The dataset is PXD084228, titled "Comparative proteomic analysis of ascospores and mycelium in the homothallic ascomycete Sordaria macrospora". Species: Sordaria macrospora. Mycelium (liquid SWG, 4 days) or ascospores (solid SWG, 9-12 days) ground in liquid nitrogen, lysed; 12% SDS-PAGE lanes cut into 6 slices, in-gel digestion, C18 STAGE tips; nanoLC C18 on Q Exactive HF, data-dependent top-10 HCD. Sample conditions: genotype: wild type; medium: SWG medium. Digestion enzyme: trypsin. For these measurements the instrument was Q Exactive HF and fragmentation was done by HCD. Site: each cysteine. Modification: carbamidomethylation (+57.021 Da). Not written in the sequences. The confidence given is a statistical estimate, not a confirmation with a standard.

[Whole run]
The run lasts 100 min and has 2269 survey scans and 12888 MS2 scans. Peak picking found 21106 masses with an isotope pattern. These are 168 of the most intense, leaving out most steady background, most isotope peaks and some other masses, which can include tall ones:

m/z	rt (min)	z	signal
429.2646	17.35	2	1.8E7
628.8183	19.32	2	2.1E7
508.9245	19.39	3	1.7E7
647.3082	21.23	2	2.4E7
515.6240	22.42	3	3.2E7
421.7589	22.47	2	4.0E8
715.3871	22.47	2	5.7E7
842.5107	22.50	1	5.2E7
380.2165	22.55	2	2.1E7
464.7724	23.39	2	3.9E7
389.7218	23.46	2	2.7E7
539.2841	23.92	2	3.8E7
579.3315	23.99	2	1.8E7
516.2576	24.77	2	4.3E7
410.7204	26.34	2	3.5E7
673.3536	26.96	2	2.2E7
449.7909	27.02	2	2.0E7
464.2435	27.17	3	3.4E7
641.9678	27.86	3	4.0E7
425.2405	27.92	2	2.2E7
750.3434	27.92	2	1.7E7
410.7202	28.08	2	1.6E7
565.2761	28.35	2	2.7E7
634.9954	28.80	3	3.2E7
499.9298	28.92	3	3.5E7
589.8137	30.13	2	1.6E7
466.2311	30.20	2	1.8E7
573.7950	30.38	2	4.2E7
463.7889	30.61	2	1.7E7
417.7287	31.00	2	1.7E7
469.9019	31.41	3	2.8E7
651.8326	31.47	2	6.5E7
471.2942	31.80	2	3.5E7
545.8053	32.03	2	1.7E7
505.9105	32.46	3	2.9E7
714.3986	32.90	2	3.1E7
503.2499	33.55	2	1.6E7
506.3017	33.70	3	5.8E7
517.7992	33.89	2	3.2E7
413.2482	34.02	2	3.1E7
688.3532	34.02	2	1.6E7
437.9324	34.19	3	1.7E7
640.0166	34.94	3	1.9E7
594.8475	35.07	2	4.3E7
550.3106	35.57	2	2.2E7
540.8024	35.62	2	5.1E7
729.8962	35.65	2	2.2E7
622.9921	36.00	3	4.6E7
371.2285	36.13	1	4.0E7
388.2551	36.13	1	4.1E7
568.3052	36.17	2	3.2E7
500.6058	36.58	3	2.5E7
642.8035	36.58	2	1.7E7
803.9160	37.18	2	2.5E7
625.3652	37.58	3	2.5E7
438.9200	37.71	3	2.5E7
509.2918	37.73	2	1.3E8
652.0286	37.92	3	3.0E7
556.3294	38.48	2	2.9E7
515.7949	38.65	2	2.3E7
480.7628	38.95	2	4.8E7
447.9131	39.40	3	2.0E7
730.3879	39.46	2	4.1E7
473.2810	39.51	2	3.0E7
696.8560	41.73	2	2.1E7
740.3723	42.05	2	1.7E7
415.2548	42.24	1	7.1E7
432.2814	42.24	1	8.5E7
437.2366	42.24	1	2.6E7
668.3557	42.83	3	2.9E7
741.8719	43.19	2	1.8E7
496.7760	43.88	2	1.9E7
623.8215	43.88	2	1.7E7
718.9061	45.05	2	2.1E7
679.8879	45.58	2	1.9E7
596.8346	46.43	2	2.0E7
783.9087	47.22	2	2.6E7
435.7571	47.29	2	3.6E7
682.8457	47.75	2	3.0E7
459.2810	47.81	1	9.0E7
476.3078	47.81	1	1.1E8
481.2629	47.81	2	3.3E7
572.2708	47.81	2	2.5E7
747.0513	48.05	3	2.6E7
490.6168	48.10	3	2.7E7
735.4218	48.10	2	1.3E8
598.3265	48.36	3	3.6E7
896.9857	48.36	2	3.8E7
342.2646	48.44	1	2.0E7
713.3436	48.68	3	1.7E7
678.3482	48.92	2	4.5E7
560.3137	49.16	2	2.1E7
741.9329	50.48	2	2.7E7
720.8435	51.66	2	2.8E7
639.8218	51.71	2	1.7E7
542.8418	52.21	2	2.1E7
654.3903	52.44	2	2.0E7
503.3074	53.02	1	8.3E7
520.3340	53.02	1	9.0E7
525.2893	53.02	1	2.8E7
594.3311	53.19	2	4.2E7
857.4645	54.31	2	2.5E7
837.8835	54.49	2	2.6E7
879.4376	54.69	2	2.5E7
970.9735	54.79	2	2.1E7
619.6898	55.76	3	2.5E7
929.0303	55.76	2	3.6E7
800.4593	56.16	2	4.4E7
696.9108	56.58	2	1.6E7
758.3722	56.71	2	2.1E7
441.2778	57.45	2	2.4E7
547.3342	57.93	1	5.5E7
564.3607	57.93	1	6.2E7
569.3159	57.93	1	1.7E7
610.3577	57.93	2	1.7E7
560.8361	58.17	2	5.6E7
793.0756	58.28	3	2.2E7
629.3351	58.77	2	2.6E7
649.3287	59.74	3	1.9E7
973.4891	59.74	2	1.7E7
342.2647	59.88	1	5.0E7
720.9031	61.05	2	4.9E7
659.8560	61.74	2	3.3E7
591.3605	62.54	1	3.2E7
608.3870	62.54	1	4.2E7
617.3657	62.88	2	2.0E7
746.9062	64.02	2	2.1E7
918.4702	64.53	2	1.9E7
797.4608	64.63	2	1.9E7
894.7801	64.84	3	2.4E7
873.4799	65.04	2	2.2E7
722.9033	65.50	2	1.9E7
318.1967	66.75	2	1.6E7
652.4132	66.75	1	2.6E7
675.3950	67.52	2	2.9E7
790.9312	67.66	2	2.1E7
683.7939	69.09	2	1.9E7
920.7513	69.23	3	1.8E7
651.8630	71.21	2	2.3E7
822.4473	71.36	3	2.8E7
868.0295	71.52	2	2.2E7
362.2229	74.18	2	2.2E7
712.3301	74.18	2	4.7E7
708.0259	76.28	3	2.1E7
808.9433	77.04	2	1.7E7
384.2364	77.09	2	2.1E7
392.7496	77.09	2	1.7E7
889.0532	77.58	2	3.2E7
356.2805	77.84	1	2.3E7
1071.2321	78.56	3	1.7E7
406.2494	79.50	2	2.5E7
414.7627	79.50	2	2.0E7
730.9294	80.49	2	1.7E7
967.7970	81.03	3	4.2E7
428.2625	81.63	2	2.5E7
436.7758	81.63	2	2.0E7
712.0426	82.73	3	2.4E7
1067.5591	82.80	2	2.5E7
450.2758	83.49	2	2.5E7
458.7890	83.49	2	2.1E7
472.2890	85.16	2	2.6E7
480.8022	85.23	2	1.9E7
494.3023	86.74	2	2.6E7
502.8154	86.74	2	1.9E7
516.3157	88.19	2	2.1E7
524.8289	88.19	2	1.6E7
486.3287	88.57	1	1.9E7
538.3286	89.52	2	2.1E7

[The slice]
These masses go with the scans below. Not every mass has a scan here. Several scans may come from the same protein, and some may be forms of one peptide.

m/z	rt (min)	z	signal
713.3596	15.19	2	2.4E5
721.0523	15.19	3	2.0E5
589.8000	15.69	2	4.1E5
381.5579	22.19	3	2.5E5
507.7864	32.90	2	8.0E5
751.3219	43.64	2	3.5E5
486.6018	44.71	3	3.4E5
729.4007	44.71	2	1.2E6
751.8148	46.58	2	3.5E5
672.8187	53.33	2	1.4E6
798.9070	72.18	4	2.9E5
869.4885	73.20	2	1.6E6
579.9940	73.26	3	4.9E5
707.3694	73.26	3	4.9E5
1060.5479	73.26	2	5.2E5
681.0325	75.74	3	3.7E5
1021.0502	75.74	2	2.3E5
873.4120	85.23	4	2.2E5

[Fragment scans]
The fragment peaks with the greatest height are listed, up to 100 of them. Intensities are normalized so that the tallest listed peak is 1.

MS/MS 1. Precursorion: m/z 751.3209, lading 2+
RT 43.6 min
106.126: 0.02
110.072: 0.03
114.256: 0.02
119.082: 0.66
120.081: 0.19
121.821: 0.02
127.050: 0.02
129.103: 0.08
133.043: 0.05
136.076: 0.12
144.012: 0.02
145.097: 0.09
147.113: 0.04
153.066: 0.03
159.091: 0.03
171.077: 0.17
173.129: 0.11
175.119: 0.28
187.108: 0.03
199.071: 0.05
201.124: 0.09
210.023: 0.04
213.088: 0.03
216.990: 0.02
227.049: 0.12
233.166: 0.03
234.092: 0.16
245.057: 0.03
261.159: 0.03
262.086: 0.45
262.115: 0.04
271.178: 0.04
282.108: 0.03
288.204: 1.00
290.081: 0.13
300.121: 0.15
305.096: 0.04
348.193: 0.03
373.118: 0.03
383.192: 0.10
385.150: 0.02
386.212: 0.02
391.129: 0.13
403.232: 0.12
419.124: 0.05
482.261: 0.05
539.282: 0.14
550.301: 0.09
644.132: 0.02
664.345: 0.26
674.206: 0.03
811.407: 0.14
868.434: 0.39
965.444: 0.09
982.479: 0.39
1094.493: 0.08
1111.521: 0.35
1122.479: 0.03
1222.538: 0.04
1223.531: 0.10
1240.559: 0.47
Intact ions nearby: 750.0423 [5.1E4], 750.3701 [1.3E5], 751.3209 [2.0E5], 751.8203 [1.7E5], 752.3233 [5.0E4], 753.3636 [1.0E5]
Fragment annotation: 175.119: y1 +R, 288.204: y2 +L, 403.232: y3 +D, 550.301: y4 +F, 664.345: y5 +N, 811.407: y6 +F, 868.434: y7 +G, 982.479: y8 +N, 1111.521: y9 +E, 1240.559: y10 +E, 262.086: b2 +TC, 391.129: b3 +E, 271.178: y2-NH3, 965.444: y8-NH3, 1094.493: y9-NH3, 1222.538: y10-H2O, 1223.531: y10-NH3, 373.118: b3-H2O, 674.206: b6-NH3, 234.092: a2, 290.081: internal-CE, 419.124: internal-CEE, 120.081: Imm-F, 133.043: Imm-C(cam)
Match: TCEENGFNFDLR
Certainty: 0.99
Source protein: Methylenetetrahydrofolate dehydrogenase [NAD(+)] (SMACR_00239, A0A8S9A912)

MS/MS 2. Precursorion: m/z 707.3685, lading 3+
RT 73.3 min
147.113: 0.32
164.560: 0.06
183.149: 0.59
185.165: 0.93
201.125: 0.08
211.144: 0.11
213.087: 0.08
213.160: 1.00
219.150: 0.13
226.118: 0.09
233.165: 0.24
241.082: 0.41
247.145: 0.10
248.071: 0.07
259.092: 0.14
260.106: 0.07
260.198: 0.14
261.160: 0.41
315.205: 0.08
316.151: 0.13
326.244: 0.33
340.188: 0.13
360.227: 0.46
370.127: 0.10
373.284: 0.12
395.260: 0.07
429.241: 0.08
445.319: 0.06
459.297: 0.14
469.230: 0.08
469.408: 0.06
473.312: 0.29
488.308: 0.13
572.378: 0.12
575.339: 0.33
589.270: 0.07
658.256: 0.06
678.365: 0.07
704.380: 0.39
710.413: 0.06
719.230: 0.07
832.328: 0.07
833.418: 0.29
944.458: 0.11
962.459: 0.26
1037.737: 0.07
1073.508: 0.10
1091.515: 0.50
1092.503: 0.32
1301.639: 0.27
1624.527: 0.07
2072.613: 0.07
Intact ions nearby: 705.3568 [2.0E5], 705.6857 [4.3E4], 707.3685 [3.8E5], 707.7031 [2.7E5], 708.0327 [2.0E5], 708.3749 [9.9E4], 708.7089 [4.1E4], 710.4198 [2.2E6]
Fragment annotation: 147.113: y1 +K, 260.198: y2 +I, 373.284: y3 +L, 488.308: y4 +D, 575.339: y5 +S, 704.380: y6 +E, 833.418: y7 +E, 962.459: y8 +E, 1091.515: y9 +E, 1301.639: y11 +PI, 213.160: b2 +IV, 326.244: b3 +I, 473.312: b4 +F, 572.378: b5 +V, 944.458: y8-H2O, 1073.508: y9-H2O, 185.165: a2, 445.319: a4, 183.149: internal-PI-CO, 211.144: internal-PI, 219.150: internal-FV-CO, 233.165: internal-IF-CO, 241.082: internal-EE-H2O, 247.145: internal-FV, 248.071: internal-CS, 259.092: internal-EE, 260.106: internal-VC, 261.160: internal-IF, 316.151: internal-SDL, 340.188: internal-PIE, 360.227: internal-VIF, 459.297: internal-VIFV, 469.230: internal-PIEE
Match: IVIFVCSPIEEEESDLIK
Certainty: 0.99
Source protein: VWFA domain-containing protein (SMACR_00467, A0A8S9A381)

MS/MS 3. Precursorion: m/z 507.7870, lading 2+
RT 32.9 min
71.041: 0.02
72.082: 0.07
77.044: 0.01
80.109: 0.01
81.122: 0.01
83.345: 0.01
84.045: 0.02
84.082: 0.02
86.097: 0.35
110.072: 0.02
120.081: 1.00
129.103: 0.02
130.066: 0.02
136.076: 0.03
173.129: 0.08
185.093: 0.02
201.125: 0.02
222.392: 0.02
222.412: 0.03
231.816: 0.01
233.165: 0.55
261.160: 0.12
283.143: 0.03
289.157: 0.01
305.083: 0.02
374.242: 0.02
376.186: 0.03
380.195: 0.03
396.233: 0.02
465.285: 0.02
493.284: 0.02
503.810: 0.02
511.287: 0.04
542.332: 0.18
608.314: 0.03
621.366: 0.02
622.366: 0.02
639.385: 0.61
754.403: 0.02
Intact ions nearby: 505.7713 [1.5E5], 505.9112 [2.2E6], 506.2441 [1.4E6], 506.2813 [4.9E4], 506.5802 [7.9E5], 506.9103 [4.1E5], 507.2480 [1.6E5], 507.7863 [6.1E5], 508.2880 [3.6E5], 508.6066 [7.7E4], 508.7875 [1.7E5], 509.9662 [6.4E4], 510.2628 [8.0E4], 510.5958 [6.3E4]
Fragment annotation: 374.242: y3 +NLK, 542.332: y5 +PA, 639.385: y6 +P, 754.403: y7 +D, 261.160: b2 +FL, 376.186: b3 +D, 129.103: y1-H2O, 622.366: y6-NH3, 233.165: a2, 380.195: internal-PPAN, 84.082: Imm-K-NH3, 86.097: Imm-L/I, 120.081: Imm-F
Match: FLDPPANLK
Certainty: 0.98
Source protein: Methylenetetrahydrofolate dehydrogenase [NAD(+)] (SMACR_00239, A0A8S9A912)

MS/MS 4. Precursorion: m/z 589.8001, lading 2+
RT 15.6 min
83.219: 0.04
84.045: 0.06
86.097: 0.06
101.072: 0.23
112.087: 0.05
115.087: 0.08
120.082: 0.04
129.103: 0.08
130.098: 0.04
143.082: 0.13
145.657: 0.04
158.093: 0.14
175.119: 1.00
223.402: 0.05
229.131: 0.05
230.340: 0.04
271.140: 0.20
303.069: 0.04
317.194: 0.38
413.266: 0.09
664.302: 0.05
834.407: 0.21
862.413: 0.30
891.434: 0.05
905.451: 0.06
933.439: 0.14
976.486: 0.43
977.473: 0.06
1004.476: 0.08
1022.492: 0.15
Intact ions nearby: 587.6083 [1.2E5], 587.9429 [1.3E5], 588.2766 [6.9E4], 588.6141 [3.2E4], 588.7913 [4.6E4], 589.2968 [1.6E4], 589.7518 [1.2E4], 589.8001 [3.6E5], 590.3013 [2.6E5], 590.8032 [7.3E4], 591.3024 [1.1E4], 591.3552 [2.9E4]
Fragment annotation: nothing assigned
Match: no peptide assigned

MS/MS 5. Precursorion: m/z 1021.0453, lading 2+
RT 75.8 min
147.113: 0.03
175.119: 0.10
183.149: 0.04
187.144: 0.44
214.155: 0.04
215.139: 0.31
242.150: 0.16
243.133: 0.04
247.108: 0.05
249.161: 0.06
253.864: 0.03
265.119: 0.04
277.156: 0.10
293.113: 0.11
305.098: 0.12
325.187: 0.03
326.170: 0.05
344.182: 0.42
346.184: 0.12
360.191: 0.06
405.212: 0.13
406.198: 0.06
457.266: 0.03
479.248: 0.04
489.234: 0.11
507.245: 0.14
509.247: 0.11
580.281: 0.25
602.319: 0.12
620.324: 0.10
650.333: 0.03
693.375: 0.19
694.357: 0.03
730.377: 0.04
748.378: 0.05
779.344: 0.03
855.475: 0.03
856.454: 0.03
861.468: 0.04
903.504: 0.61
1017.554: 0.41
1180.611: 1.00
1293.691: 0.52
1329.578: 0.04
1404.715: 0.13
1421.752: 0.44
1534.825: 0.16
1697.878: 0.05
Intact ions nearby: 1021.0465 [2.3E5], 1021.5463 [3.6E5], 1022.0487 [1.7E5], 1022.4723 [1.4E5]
Fragment annotation: 175.119: y1 +R, 346.184: y3 +GN, 509.247: y4 +Y, 580.281: y5 +A, 693.375: y6 +L, 903.504: y8 +PI, 1017.554: y9 +N, 1180.611: y10 +Y, 1293.691: y11 +I, 1421.752: y12 +Q, 1534.825: y13 +L, 1697.878: y14 +Y, 215.139: b2 +TL, 344.182: b3 +E, 507.245: b4 +Y, 620.324: b5 +L, 748.378: b6 +Q, 861.468: b7 +I, 1404.715: y12-NH3, 326.170: b3-H2O, 489.234: b4-H2O, 602.319: b5-H2O, 730.377: b6-H2O, 187.144: a2, 479.248: a4, 214.155: internal-LQ-CO, 242.150: internal-LQ, 243.133: internal-LE, 249.161: internal-YL-CO, 265.119: internal-EY-CO, 277.156: internal-YL, 293.113: internal-EY, 325.187: internal-NPI, 405.212: internal-YLQ, 406.198: internal-LEY
Match: TLEYLQIYNPILAYGNR
Certainty: 0.99
Source protein: Methylenetetrahydrofolate dehydrogenase [NAD(+)] (SMACR_00239, A0A8S9A912)

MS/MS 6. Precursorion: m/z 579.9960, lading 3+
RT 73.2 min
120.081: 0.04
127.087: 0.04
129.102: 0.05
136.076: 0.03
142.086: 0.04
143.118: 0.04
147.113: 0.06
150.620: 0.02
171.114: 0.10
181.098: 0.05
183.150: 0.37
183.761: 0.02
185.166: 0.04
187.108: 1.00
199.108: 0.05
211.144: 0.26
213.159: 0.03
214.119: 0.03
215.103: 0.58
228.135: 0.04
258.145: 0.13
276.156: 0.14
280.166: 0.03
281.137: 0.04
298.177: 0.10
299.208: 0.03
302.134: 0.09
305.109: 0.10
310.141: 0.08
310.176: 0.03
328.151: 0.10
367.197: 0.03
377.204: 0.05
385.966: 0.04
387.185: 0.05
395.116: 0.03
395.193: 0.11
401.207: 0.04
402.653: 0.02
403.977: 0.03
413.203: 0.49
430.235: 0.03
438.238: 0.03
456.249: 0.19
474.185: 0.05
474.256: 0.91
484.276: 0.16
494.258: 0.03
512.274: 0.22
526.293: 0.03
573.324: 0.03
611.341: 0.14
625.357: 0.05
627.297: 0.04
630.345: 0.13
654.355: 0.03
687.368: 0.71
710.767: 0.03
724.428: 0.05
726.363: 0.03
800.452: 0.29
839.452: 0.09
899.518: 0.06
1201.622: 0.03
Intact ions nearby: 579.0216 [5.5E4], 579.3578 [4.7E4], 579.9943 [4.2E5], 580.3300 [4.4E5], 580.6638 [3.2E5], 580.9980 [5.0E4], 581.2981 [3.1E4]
Fragment annotation: 147.113: y1 +K, 276.156: y2 +E, 377.204: y3 +T, 474.256: y4 +P, 573.324: y5 +V, 630.345: y6 +G, 687.368: y7 +G, 800.452: y8 +I, 899.518: y9 +V, 215.103: b2 +DV, 625.357: b6, 839.452: b8 +DV, 129.102: y1-H2O, 258.145: y2-H2O, 456.249: y4-H2O, 310.176: b3-H2O, 187.108: a2, 143.118: internal-IG-CO, 171.114: internal-IG, 181.098: internal-PT-H2O, 183.150: internal-LP-CO, 185.166: internal-VL-CO, 199.108: internal-PT, 211.144: internal-LP, 213.159: internal-VL, 214.119: internal-GGV, 228.135: internal-IGG, 280.166: internal-PLS-H2O, 298.177: internal-PLS, 302.134: internal-SDV, 310.141: internal-PTE-H2O, 328.151: internal-PTE, 413.203: internal-PLSD, 512.274: internal-PLSDV, 611.341: internal-PLSDVV
Match: DVLPLSDVVIGGVPTEK
Certainty: 0.98
Source protein: Methylenetetrahydrofolate dehydrogenase [NAD(+)] (SMACR_00239, A0A8S9A912)

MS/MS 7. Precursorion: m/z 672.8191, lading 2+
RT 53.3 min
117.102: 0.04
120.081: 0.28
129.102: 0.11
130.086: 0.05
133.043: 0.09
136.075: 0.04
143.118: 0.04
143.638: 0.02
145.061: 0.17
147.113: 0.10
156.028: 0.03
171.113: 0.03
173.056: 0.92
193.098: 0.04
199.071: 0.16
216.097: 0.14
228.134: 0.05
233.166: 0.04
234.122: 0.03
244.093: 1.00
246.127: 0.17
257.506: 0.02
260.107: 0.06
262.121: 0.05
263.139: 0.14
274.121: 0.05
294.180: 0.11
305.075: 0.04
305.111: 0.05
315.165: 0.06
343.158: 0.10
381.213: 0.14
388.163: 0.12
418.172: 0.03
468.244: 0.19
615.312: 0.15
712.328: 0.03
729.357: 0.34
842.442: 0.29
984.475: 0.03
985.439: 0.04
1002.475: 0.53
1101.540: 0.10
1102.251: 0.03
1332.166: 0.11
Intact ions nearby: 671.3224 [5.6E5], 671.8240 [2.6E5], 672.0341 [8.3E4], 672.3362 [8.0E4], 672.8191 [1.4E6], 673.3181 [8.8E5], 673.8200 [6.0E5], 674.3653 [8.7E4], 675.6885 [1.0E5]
Fragment annotation: 147.113: y1 +K, 294.180: y2 +F, 381.213: y3 +S, 468.244: y4 +S, 615.312: y5 +F, 729.357: y6 +N, 842.442: y7 +I, 1002.475: y8 +C, 1101.540: y9 +V, 173.056: b2 +DG, 244.093: b3 +A, 343.158: b4 +V, 129.102: y1-H2O, 130.086: y1-NH3, 712.328: y6-NH3, 985.439: y8-NH3, 145.061: a2, 216.097: a3, 315.165: a4, 143.118: internal-AV-CO, 171.113: internal-AV, 228.134: internal-IN, 234.122: internal-NF-CO, 246.127: internal-CI-CO, 260.107: internal-VC, 262.121: internal-NF, 274.121: internal-CI, 388.163: internal-CIN, 120.081: Imm-F, 133.043: Imm-C(cam)
Match: DGAVCINFSSFK
Certainty: 0.99
Source protein: Methylenetetrahydrofolate dehydrogenase [NAD(+)] (SMACR_00239, A0A8S9A912)

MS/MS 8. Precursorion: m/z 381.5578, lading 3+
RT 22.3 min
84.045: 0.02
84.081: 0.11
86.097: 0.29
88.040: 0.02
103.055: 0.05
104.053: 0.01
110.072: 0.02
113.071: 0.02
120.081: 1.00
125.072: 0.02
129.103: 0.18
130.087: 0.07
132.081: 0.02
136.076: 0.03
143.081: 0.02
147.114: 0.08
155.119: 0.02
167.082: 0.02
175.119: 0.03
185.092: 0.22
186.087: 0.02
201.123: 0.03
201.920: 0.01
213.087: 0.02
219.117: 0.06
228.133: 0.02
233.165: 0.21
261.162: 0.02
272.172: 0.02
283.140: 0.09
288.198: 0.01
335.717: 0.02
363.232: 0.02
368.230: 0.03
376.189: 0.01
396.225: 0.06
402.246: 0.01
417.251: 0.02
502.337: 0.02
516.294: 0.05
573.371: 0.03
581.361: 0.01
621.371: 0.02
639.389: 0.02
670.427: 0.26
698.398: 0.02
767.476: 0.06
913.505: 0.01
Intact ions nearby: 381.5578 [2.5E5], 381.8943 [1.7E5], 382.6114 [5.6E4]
Against scan 3, this peptide measures about 128.09 Da heavier. The peaks in common include scan 3's b2 and b3. Moved by the same mass: that scan's y3 to 502.337 (y4 here), y5 to 670.427 (y6 here), y6 to 767.476 (y7 here).
Fragment annotation: 147.114: y1 +K, 502.337: y4 +NLK, 573.371: y5 +A, 670.427: y6 +P, 335.717: y6++, 767.476: y7 +P, 261.162: b2 +FL, 376.189: b3 +D, 129.103: y1-H2O, 130.087: y1-NH3, 233.165: a2, 185.092: internal-DP-CO, 186.087: internal-AN, 213.087: internal-DP, 228.133: internal-NL, 283.140: internal-PAN, 396.225: internal-PANL, 621.371: internal-PPANLK, 84.081: Imm-K-NH3, 86.097: Imm-L/I, 88.040: Imm-D, 120.081: Imm-F
Match: FLDPPANLKK
Certainty: 0.99
Source protein: Methylenetetrahydrofolate dehydrogenase [NAD(+)] (SMACR_00239, A0A8S9A912)

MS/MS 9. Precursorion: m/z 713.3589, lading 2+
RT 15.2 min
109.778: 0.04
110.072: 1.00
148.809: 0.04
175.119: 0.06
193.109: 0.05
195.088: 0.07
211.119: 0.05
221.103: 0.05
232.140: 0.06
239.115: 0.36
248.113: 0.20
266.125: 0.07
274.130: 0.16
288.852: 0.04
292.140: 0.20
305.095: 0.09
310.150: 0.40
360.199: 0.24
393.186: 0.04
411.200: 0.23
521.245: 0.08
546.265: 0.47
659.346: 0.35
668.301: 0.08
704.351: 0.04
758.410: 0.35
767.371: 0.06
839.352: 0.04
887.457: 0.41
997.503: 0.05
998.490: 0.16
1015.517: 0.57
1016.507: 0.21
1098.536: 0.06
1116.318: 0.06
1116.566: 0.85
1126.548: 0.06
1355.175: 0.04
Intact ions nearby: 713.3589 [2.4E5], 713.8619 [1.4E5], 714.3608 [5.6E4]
Fragment annotation: 175.119: y1 +R, 232.140: y2 +G, 360.199: y3 +Q, 546.265: y5 +GE, 659.346: y6 +L, 758.410: y7 +V, 887.457: y8 +E, 1015.517: y9 +Q, 1116.566: y10 +T, 310.150: b3 +ATH, 411.200: b4 +T, 668.301: b6 +QE, 767.371: b7 +V, 997.503: y9-H2O, 998.490: y9-NH3, 292.140: b3-H2O, 393.186: b4-H2O, 521.245: b5-H2O, 704.351: p-H2O++, 211.119: internal-TH-CO, 221.103: internal-TH-H2O, 239.115: internal-TH, 110.072: Imm-H
Match: ATHTQEVLGEQGR
Certainty: 0.99
Source protein: 40S ribosomal protein S3 (SMACR_01921, A0A8S8ZF38)

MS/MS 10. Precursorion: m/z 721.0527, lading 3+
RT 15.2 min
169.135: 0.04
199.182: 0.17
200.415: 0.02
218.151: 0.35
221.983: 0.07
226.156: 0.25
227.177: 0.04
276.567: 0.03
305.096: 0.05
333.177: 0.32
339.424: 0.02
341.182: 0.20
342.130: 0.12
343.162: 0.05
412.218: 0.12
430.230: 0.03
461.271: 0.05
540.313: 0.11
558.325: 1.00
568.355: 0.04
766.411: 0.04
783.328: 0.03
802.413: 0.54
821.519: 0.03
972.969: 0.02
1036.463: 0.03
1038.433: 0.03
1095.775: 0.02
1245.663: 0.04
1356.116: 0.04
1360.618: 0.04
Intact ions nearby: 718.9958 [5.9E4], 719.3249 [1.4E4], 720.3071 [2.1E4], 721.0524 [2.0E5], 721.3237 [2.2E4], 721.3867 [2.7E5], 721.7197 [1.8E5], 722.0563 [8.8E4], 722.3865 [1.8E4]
Fragment annotation: 218.151: y2 +AK, 333.177: y3 +D, 461.271: y4 +K, 558.325: y5 +P, 227.177: b2 +LI, 568.355: b5 +ANR, 821.519: b7 +PR, 802.413: b15++, 540.313: y5-H2O, 1245.663: b12-NH3, 199.182: a2, 226.156: internal-PK, 341.182: internal-DPK, 342.130: internal-PED, 412.218: internal-PKDA
Match: LIANRPRPEGSAPEDPKDAK
Certainty: 0.90
Source protein: Methylenetetrahydrofolate dehydrogenase [NAD(+)] (SMACR_00239, A0A8S9A912)

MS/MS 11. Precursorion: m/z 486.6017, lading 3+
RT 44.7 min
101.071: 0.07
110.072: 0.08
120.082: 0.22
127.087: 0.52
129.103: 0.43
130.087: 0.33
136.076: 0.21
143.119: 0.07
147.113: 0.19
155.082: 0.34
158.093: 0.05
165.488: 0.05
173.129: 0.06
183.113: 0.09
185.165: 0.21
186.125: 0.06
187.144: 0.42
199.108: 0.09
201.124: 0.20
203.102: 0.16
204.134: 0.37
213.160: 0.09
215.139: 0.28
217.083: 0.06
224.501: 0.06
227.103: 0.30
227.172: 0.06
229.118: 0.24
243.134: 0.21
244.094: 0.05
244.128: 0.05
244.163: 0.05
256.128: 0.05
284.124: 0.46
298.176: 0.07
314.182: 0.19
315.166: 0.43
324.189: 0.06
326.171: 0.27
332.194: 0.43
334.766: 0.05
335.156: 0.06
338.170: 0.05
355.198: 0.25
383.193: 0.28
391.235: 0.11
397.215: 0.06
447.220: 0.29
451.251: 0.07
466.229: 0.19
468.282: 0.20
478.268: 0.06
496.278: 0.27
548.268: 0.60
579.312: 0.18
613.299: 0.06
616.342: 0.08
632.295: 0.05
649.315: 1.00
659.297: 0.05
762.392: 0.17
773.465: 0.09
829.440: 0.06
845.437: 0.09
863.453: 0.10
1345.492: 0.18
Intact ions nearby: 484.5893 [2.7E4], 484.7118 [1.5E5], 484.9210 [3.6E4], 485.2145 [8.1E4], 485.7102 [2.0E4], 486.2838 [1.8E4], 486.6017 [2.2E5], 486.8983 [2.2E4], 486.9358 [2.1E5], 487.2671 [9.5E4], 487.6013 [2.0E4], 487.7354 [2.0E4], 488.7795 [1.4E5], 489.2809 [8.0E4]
Fragment annotation: 147.113: y1 +K, 204.134: y2 +G, 332.194: y3 +Q, 447.220: y4 +D, 548.268: y5 +T, 649.315: y6 +T, 863.453: y8 +TL, 155.082: b2 +GP, 284.124: b3 +E, 383.193: b4 +V, 496.278: b5 +L, 129.103: y1-H2O, 130.087: y1-NH3, 186.125: y2-H2O, 314.182: y3-H2O, 315.166: y3-NH3, 632.295: y6-NH3, 845.437: y8-H2O, 478.268: b5-H2O, 127.087: a2, 256.128: a3, 355.198: a4, 468.282: a5, 173.129: internal-VT-CO, 183.113: internal-VT-H2O, 185.165: internal-VL-CO, 187.144: internal-TL-CO, 199.108: internal-PE-CO, 201.124: internal-VT, 203.102: internal-TT, 213.160: internal-VL, 215.139: internal-TL, 217.083: internal-TD, 227.103: internal-PE, 229.118: internal-EV, 244.094: internal-DQ, 326.171: internal-PEV, 101.071: Imm-Q
Match: GPEVLVTLTTDQGK
Certainty: 0.99
Source protein: VWFA domain-containing protein (SMACR_00467, A0A8S9A381)

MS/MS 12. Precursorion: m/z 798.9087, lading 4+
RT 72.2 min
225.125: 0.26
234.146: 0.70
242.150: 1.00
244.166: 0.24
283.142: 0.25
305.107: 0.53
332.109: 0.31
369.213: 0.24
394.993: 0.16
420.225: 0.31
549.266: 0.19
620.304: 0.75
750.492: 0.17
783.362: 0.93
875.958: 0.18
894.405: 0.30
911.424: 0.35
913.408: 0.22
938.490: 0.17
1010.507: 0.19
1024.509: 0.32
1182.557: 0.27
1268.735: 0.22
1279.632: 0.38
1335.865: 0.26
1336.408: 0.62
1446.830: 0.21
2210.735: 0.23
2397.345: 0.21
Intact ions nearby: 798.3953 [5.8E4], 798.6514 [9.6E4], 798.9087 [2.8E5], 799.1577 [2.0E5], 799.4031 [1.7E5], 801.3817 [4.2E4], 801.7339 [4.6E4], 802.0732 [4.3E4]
Fragment annotation: 234.146: y2 +SK, 420.225: y3 +W, 549.266: y4 +E, 620.304: y5 +A, 783.362: y6 +Y, 911.424: y7 +Q, 1024.509: y8 +L, 1279.632: y11 +PSA, 242.150: b2 +IQ, 894.405: y7-NH3, 225.125: b2-NH3, 283.142: internal-QGP, 332.109: internal-TDD, 369.213: internal-PSAL
Match: IQGPDASKPTLAAFLATDDPSALQYAEWSK via the M+1 peak
Certainty: 0.90
Source protein: Methylenetetrahydrofolate dehydrogenase [NAD(+)] (SMACR_00239, A0A8S9A912)

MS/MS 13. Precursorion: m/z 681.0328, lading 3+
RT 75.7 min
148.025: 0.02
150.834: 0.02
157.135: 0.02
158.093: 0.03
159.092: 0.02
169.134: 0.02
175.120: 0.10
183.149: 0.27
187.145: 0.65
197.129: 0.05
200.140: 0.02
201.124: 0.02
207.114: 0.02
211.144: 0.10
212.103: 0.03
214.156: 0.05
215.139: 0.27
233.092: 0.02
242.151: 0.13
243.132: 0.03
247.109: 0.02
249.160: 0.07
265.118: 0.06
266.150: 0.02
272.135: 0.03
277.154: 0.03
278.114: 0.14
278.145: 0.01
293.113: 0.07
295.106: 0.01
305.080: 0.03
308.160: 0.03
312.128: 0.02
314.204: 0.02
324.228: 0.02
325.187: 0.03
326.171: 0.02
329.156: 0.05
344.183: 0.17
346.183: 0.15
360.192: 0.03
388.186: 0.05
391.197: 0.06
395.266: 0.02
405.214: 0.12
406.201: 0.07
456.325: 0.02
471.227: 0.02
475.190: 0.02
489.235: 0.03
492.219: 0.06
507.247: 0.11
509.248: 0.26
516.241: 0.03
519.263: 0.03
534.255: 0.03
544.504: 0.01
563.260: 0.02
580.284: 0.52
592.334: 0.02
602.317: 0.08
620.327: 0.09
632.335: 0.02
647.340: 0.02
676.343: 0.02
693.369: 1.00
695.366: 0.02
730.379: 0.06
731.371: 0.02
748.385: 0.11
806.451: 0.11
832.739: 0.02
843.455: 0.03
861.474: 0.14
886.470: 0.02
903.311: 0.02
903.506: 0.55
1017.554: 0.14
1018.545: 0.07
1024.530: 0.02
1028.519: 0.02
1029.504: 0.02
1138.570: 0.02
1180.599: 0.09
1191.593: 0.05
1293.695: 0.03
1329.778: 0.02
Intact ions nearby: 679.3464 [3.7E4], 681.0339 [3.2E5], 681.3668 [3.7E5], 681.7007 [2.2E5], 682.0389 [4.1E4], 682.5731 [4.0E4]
The same neutral mass as scan 5, in a different charge state and at about the same time. Shared peaks include that scan's y3, y4, y5, y6, y8, y9, y10 and y11.
Fragment annotation: 175.120: y1 +R, 346.183: y3 +GN, 509.248: y4 +Y, 580.284: y5 +A, 693.369: y6 +L, 806.451: y7 +I, 903.506: y8 +P, 1017.554: y9 +N, 1180.599: y10 +Y, 1293.695: y11 +I, 647.340: y11++, 215.139: b2 +TL, 344.183: b3 +E, 507.247: b4 +Y, 620.327: b5 +L, 748.385: b6 +Q, 861.474: b7 +I, 1024.530: b8 +Y, 1138.570: b9 +N, 158.093: y1-NH3, 272.135: y2-NH3, 329.156: y3-NH3, 492.219: y4-NH3, 563.260: y5-NH3, 676.343: y6-NH3, 886.470: y8-NH3, 197.129: b2-H2O, 326.171: b3-H2O, 489.235: b4-H2O, 602.317: b5-H2O, 730.379: b6-H2O, 731.371: b6-NH3, 843.455: b7-H2O, 187.145: a2, 592.334: a5, 183.149: internal-PI-CO, 211.144: internal-PI, 212.103: internal-NP, 214.156: internal-LQ-CO, 242.151: internal-LQ, 243.132: internal-LE, 249.160: internal-YL-CO, 265.118: internal-EY-CO, 277.154: internal-YL, 278.114: internal-YN, 293.113: internal-EY, 324.228: internal-PIL, 325.187: internal-NPI, 388.186: internal-LEY-H2O, 391.197: internal-IYN, 395.266: internal-PILA, 405.214: internal-YLQ, 406.201: internal-LEY, 534.255: internal-EYLQ
Match: TLEYLQIYNPILAYGNR
Certainty: 0.99
Source protein: Methylenetetrahydrofolate dehydrogenase [NAD(+)] (SMACR_00239, A0A8S9A912)

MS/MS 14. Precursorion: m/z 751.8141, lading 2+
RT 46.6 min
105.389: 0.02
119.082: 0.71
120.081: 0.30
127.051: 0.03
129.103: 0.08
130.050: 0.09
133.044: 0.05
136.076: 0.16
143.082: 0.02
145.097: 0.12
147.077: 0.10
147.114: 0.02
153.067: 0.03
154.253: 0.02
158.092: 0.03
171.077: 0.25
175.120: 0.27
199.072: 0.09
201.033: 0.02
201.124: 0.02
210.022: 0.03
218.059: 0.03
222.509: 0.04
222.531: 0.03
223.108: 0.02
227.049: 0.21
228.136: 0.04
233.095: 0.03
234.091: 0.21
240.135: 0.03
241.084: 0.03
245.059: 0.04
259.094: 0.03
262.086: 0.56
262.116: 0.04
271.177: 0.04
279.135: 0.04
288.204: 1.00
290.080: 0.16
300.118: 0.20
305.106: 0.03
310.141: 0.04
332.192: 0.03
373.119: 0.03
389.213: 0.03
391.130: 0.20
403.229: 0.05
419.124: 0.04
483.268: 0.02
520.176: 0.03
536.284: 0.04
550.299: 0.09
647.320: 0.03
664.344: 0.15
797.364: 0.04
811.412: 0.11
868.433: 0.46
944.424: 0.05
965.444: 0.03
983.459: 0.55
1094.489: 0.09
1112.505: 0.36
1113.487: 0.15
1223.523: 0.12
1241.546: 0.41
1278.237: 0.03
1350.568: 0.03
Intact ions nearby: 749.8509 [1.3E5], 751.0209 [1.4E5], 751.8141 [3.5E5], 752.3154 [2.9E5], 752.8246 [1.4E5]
Relative to scan 1, this peptide measures about 0.99 Da heavier. Recurring here: that scan's b3, y1, y2, y3, y4, y5, y6 and y7. Shifted by that mass: that scan's y8 to 983.459, y9 to 1112.505, y10 to 1241.546.
Fragment annotation: 175.120: y1 +R, 288.204: y2 +L, 403.229: y3 +D, 550.299: y4 +F, 664.344: y5 +N, 811.412: y6 +F, 868.433: y7 +G, 983.459: y8 +N(+0.98), 1112.505: y9 +E, 1241.546: y10 +E, 262.086: b2 +TC, 391.130: b3 +E, 520.176: b4 +E, 158.092: y1-NH3, 271.177: y2-NH3, 647.320: y5-NH3, 965.444: y8-H2O, 1094.489: y9-H2O, 373.119: b3-H2O, 234.091: a2, 241.084: internal-EE-H2O, 259.094: internal-EE, 290.080: internal-CE, 419.124: internal-CEE, 120.081: Imm-F, 133.044: Imm-C(cam)
Match: TCEEN(+0.98)GFNFDLR
Certainty: 0.99
Source protein: Methylenetetrahydrofolate dehydrogenase [NAD(+)] (SMACR_00239, A0A8S9A912)

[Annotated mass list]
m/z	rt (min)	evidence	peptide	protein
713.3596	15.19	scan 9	ATHTQEVLGEQGR	40S ribosomal protein S3 (A0A8S8ZF38)
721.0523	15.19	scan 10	LIANRPRPEGSAPEDPKDAK	Methylenetetrahydrofolate dehydrogenase [NAD(+)] (A0A8S9A912)
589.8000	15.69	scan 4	unknown	-
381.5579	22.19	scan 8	FLDPPANLKK	Methylenetetrahydrofolate dehydrogenase [NAD(+)] (A0A8S9A912)
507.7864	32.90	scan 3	FLDPPANLK	Methylenetetrahydrofolate dehydrogenase [NAD(+)] (A0A8S9A912)
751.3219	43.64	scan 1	TCEENGFNFDLR	Methylenetetrahydrofolate dehydrogenase [NAD(+)] (A0A8S9A912)
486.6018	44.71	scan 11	GPEVLVTLTTDQGK	VWFA domain-containing protein (A0A8S9A381)
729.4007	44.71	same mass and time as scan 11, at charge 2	GPEVLVTLTTDQGK	VWFA domain-containing protein (A0A8S9A381)
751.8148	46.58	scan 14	TCEEN(+0.98)GFNFDLR	Methylenetetrahydrofolate dehydrogenase [NAD(+)] (A0A8S9A912)
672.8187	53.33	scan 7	DGAVCINFSSFK	Methylenetetrahydrofolate dehydrogenase [NAD(+)] (A0A8S9A912)
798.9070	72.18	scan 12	IQGPDASKPTLAAFLATDDPSALQYAEWSK via the M+1 peak	Methylenetetrahydrofolate dehydrogenase [NAD(+)] (A0A8S9A912)
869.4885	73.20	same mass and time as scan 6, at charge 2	DVLPLSDVVIGGVPTEK	Methylenetetrahydrofolate dehydrogenase [NAD(+)] (A0A8S9A912)
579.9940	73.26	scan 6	DVLPLSDVVIGGVPTEK	Methylenetetrahydrofolate dehydrogenase [NAD(+)] (A0A8S9A912)
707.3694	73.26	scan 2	IVIFVCSPIEEEESDLIK	VWFA domain-containing protein (A0A8S9A381)
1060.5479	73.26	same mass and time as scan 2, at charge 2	IVIFVCSPIEEEESDLIK	VWFA domain-containing protein (A0A8S9A381)
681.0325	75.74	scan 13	TLEYLQIYNPILAYGNR	Methylenetetrahydrofolate dehydrogenase [NAD(+)] (A0A8S9A912)
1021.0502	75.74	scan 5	TLEYLQIYNPILAYGNR	Methylenetetrahydrofolate dehydrogenase [NAD(+)] (A0A8S9A912)
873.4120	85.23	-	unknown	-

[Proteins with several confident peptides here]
- Scans 1, 3, 5, 6, 7, 8, 10, 12, 13 and 14: 8 peptides of Methylenetetrahydrofolate dehydrogenase [NAD(+)] (SMACR_00239, A0A8S9A912). These scans cover residues 77-106, 108-119, 186-195, 208-224, 288-304, 314-325 and 358-377 of its 386 residues.
- Scans 2 and 11: 2 peptides of VWFA domain-containing protein (SMACR_00467, A0A8S9A381). These scans cover residues 58-71 and 112-129 of its 303 residues.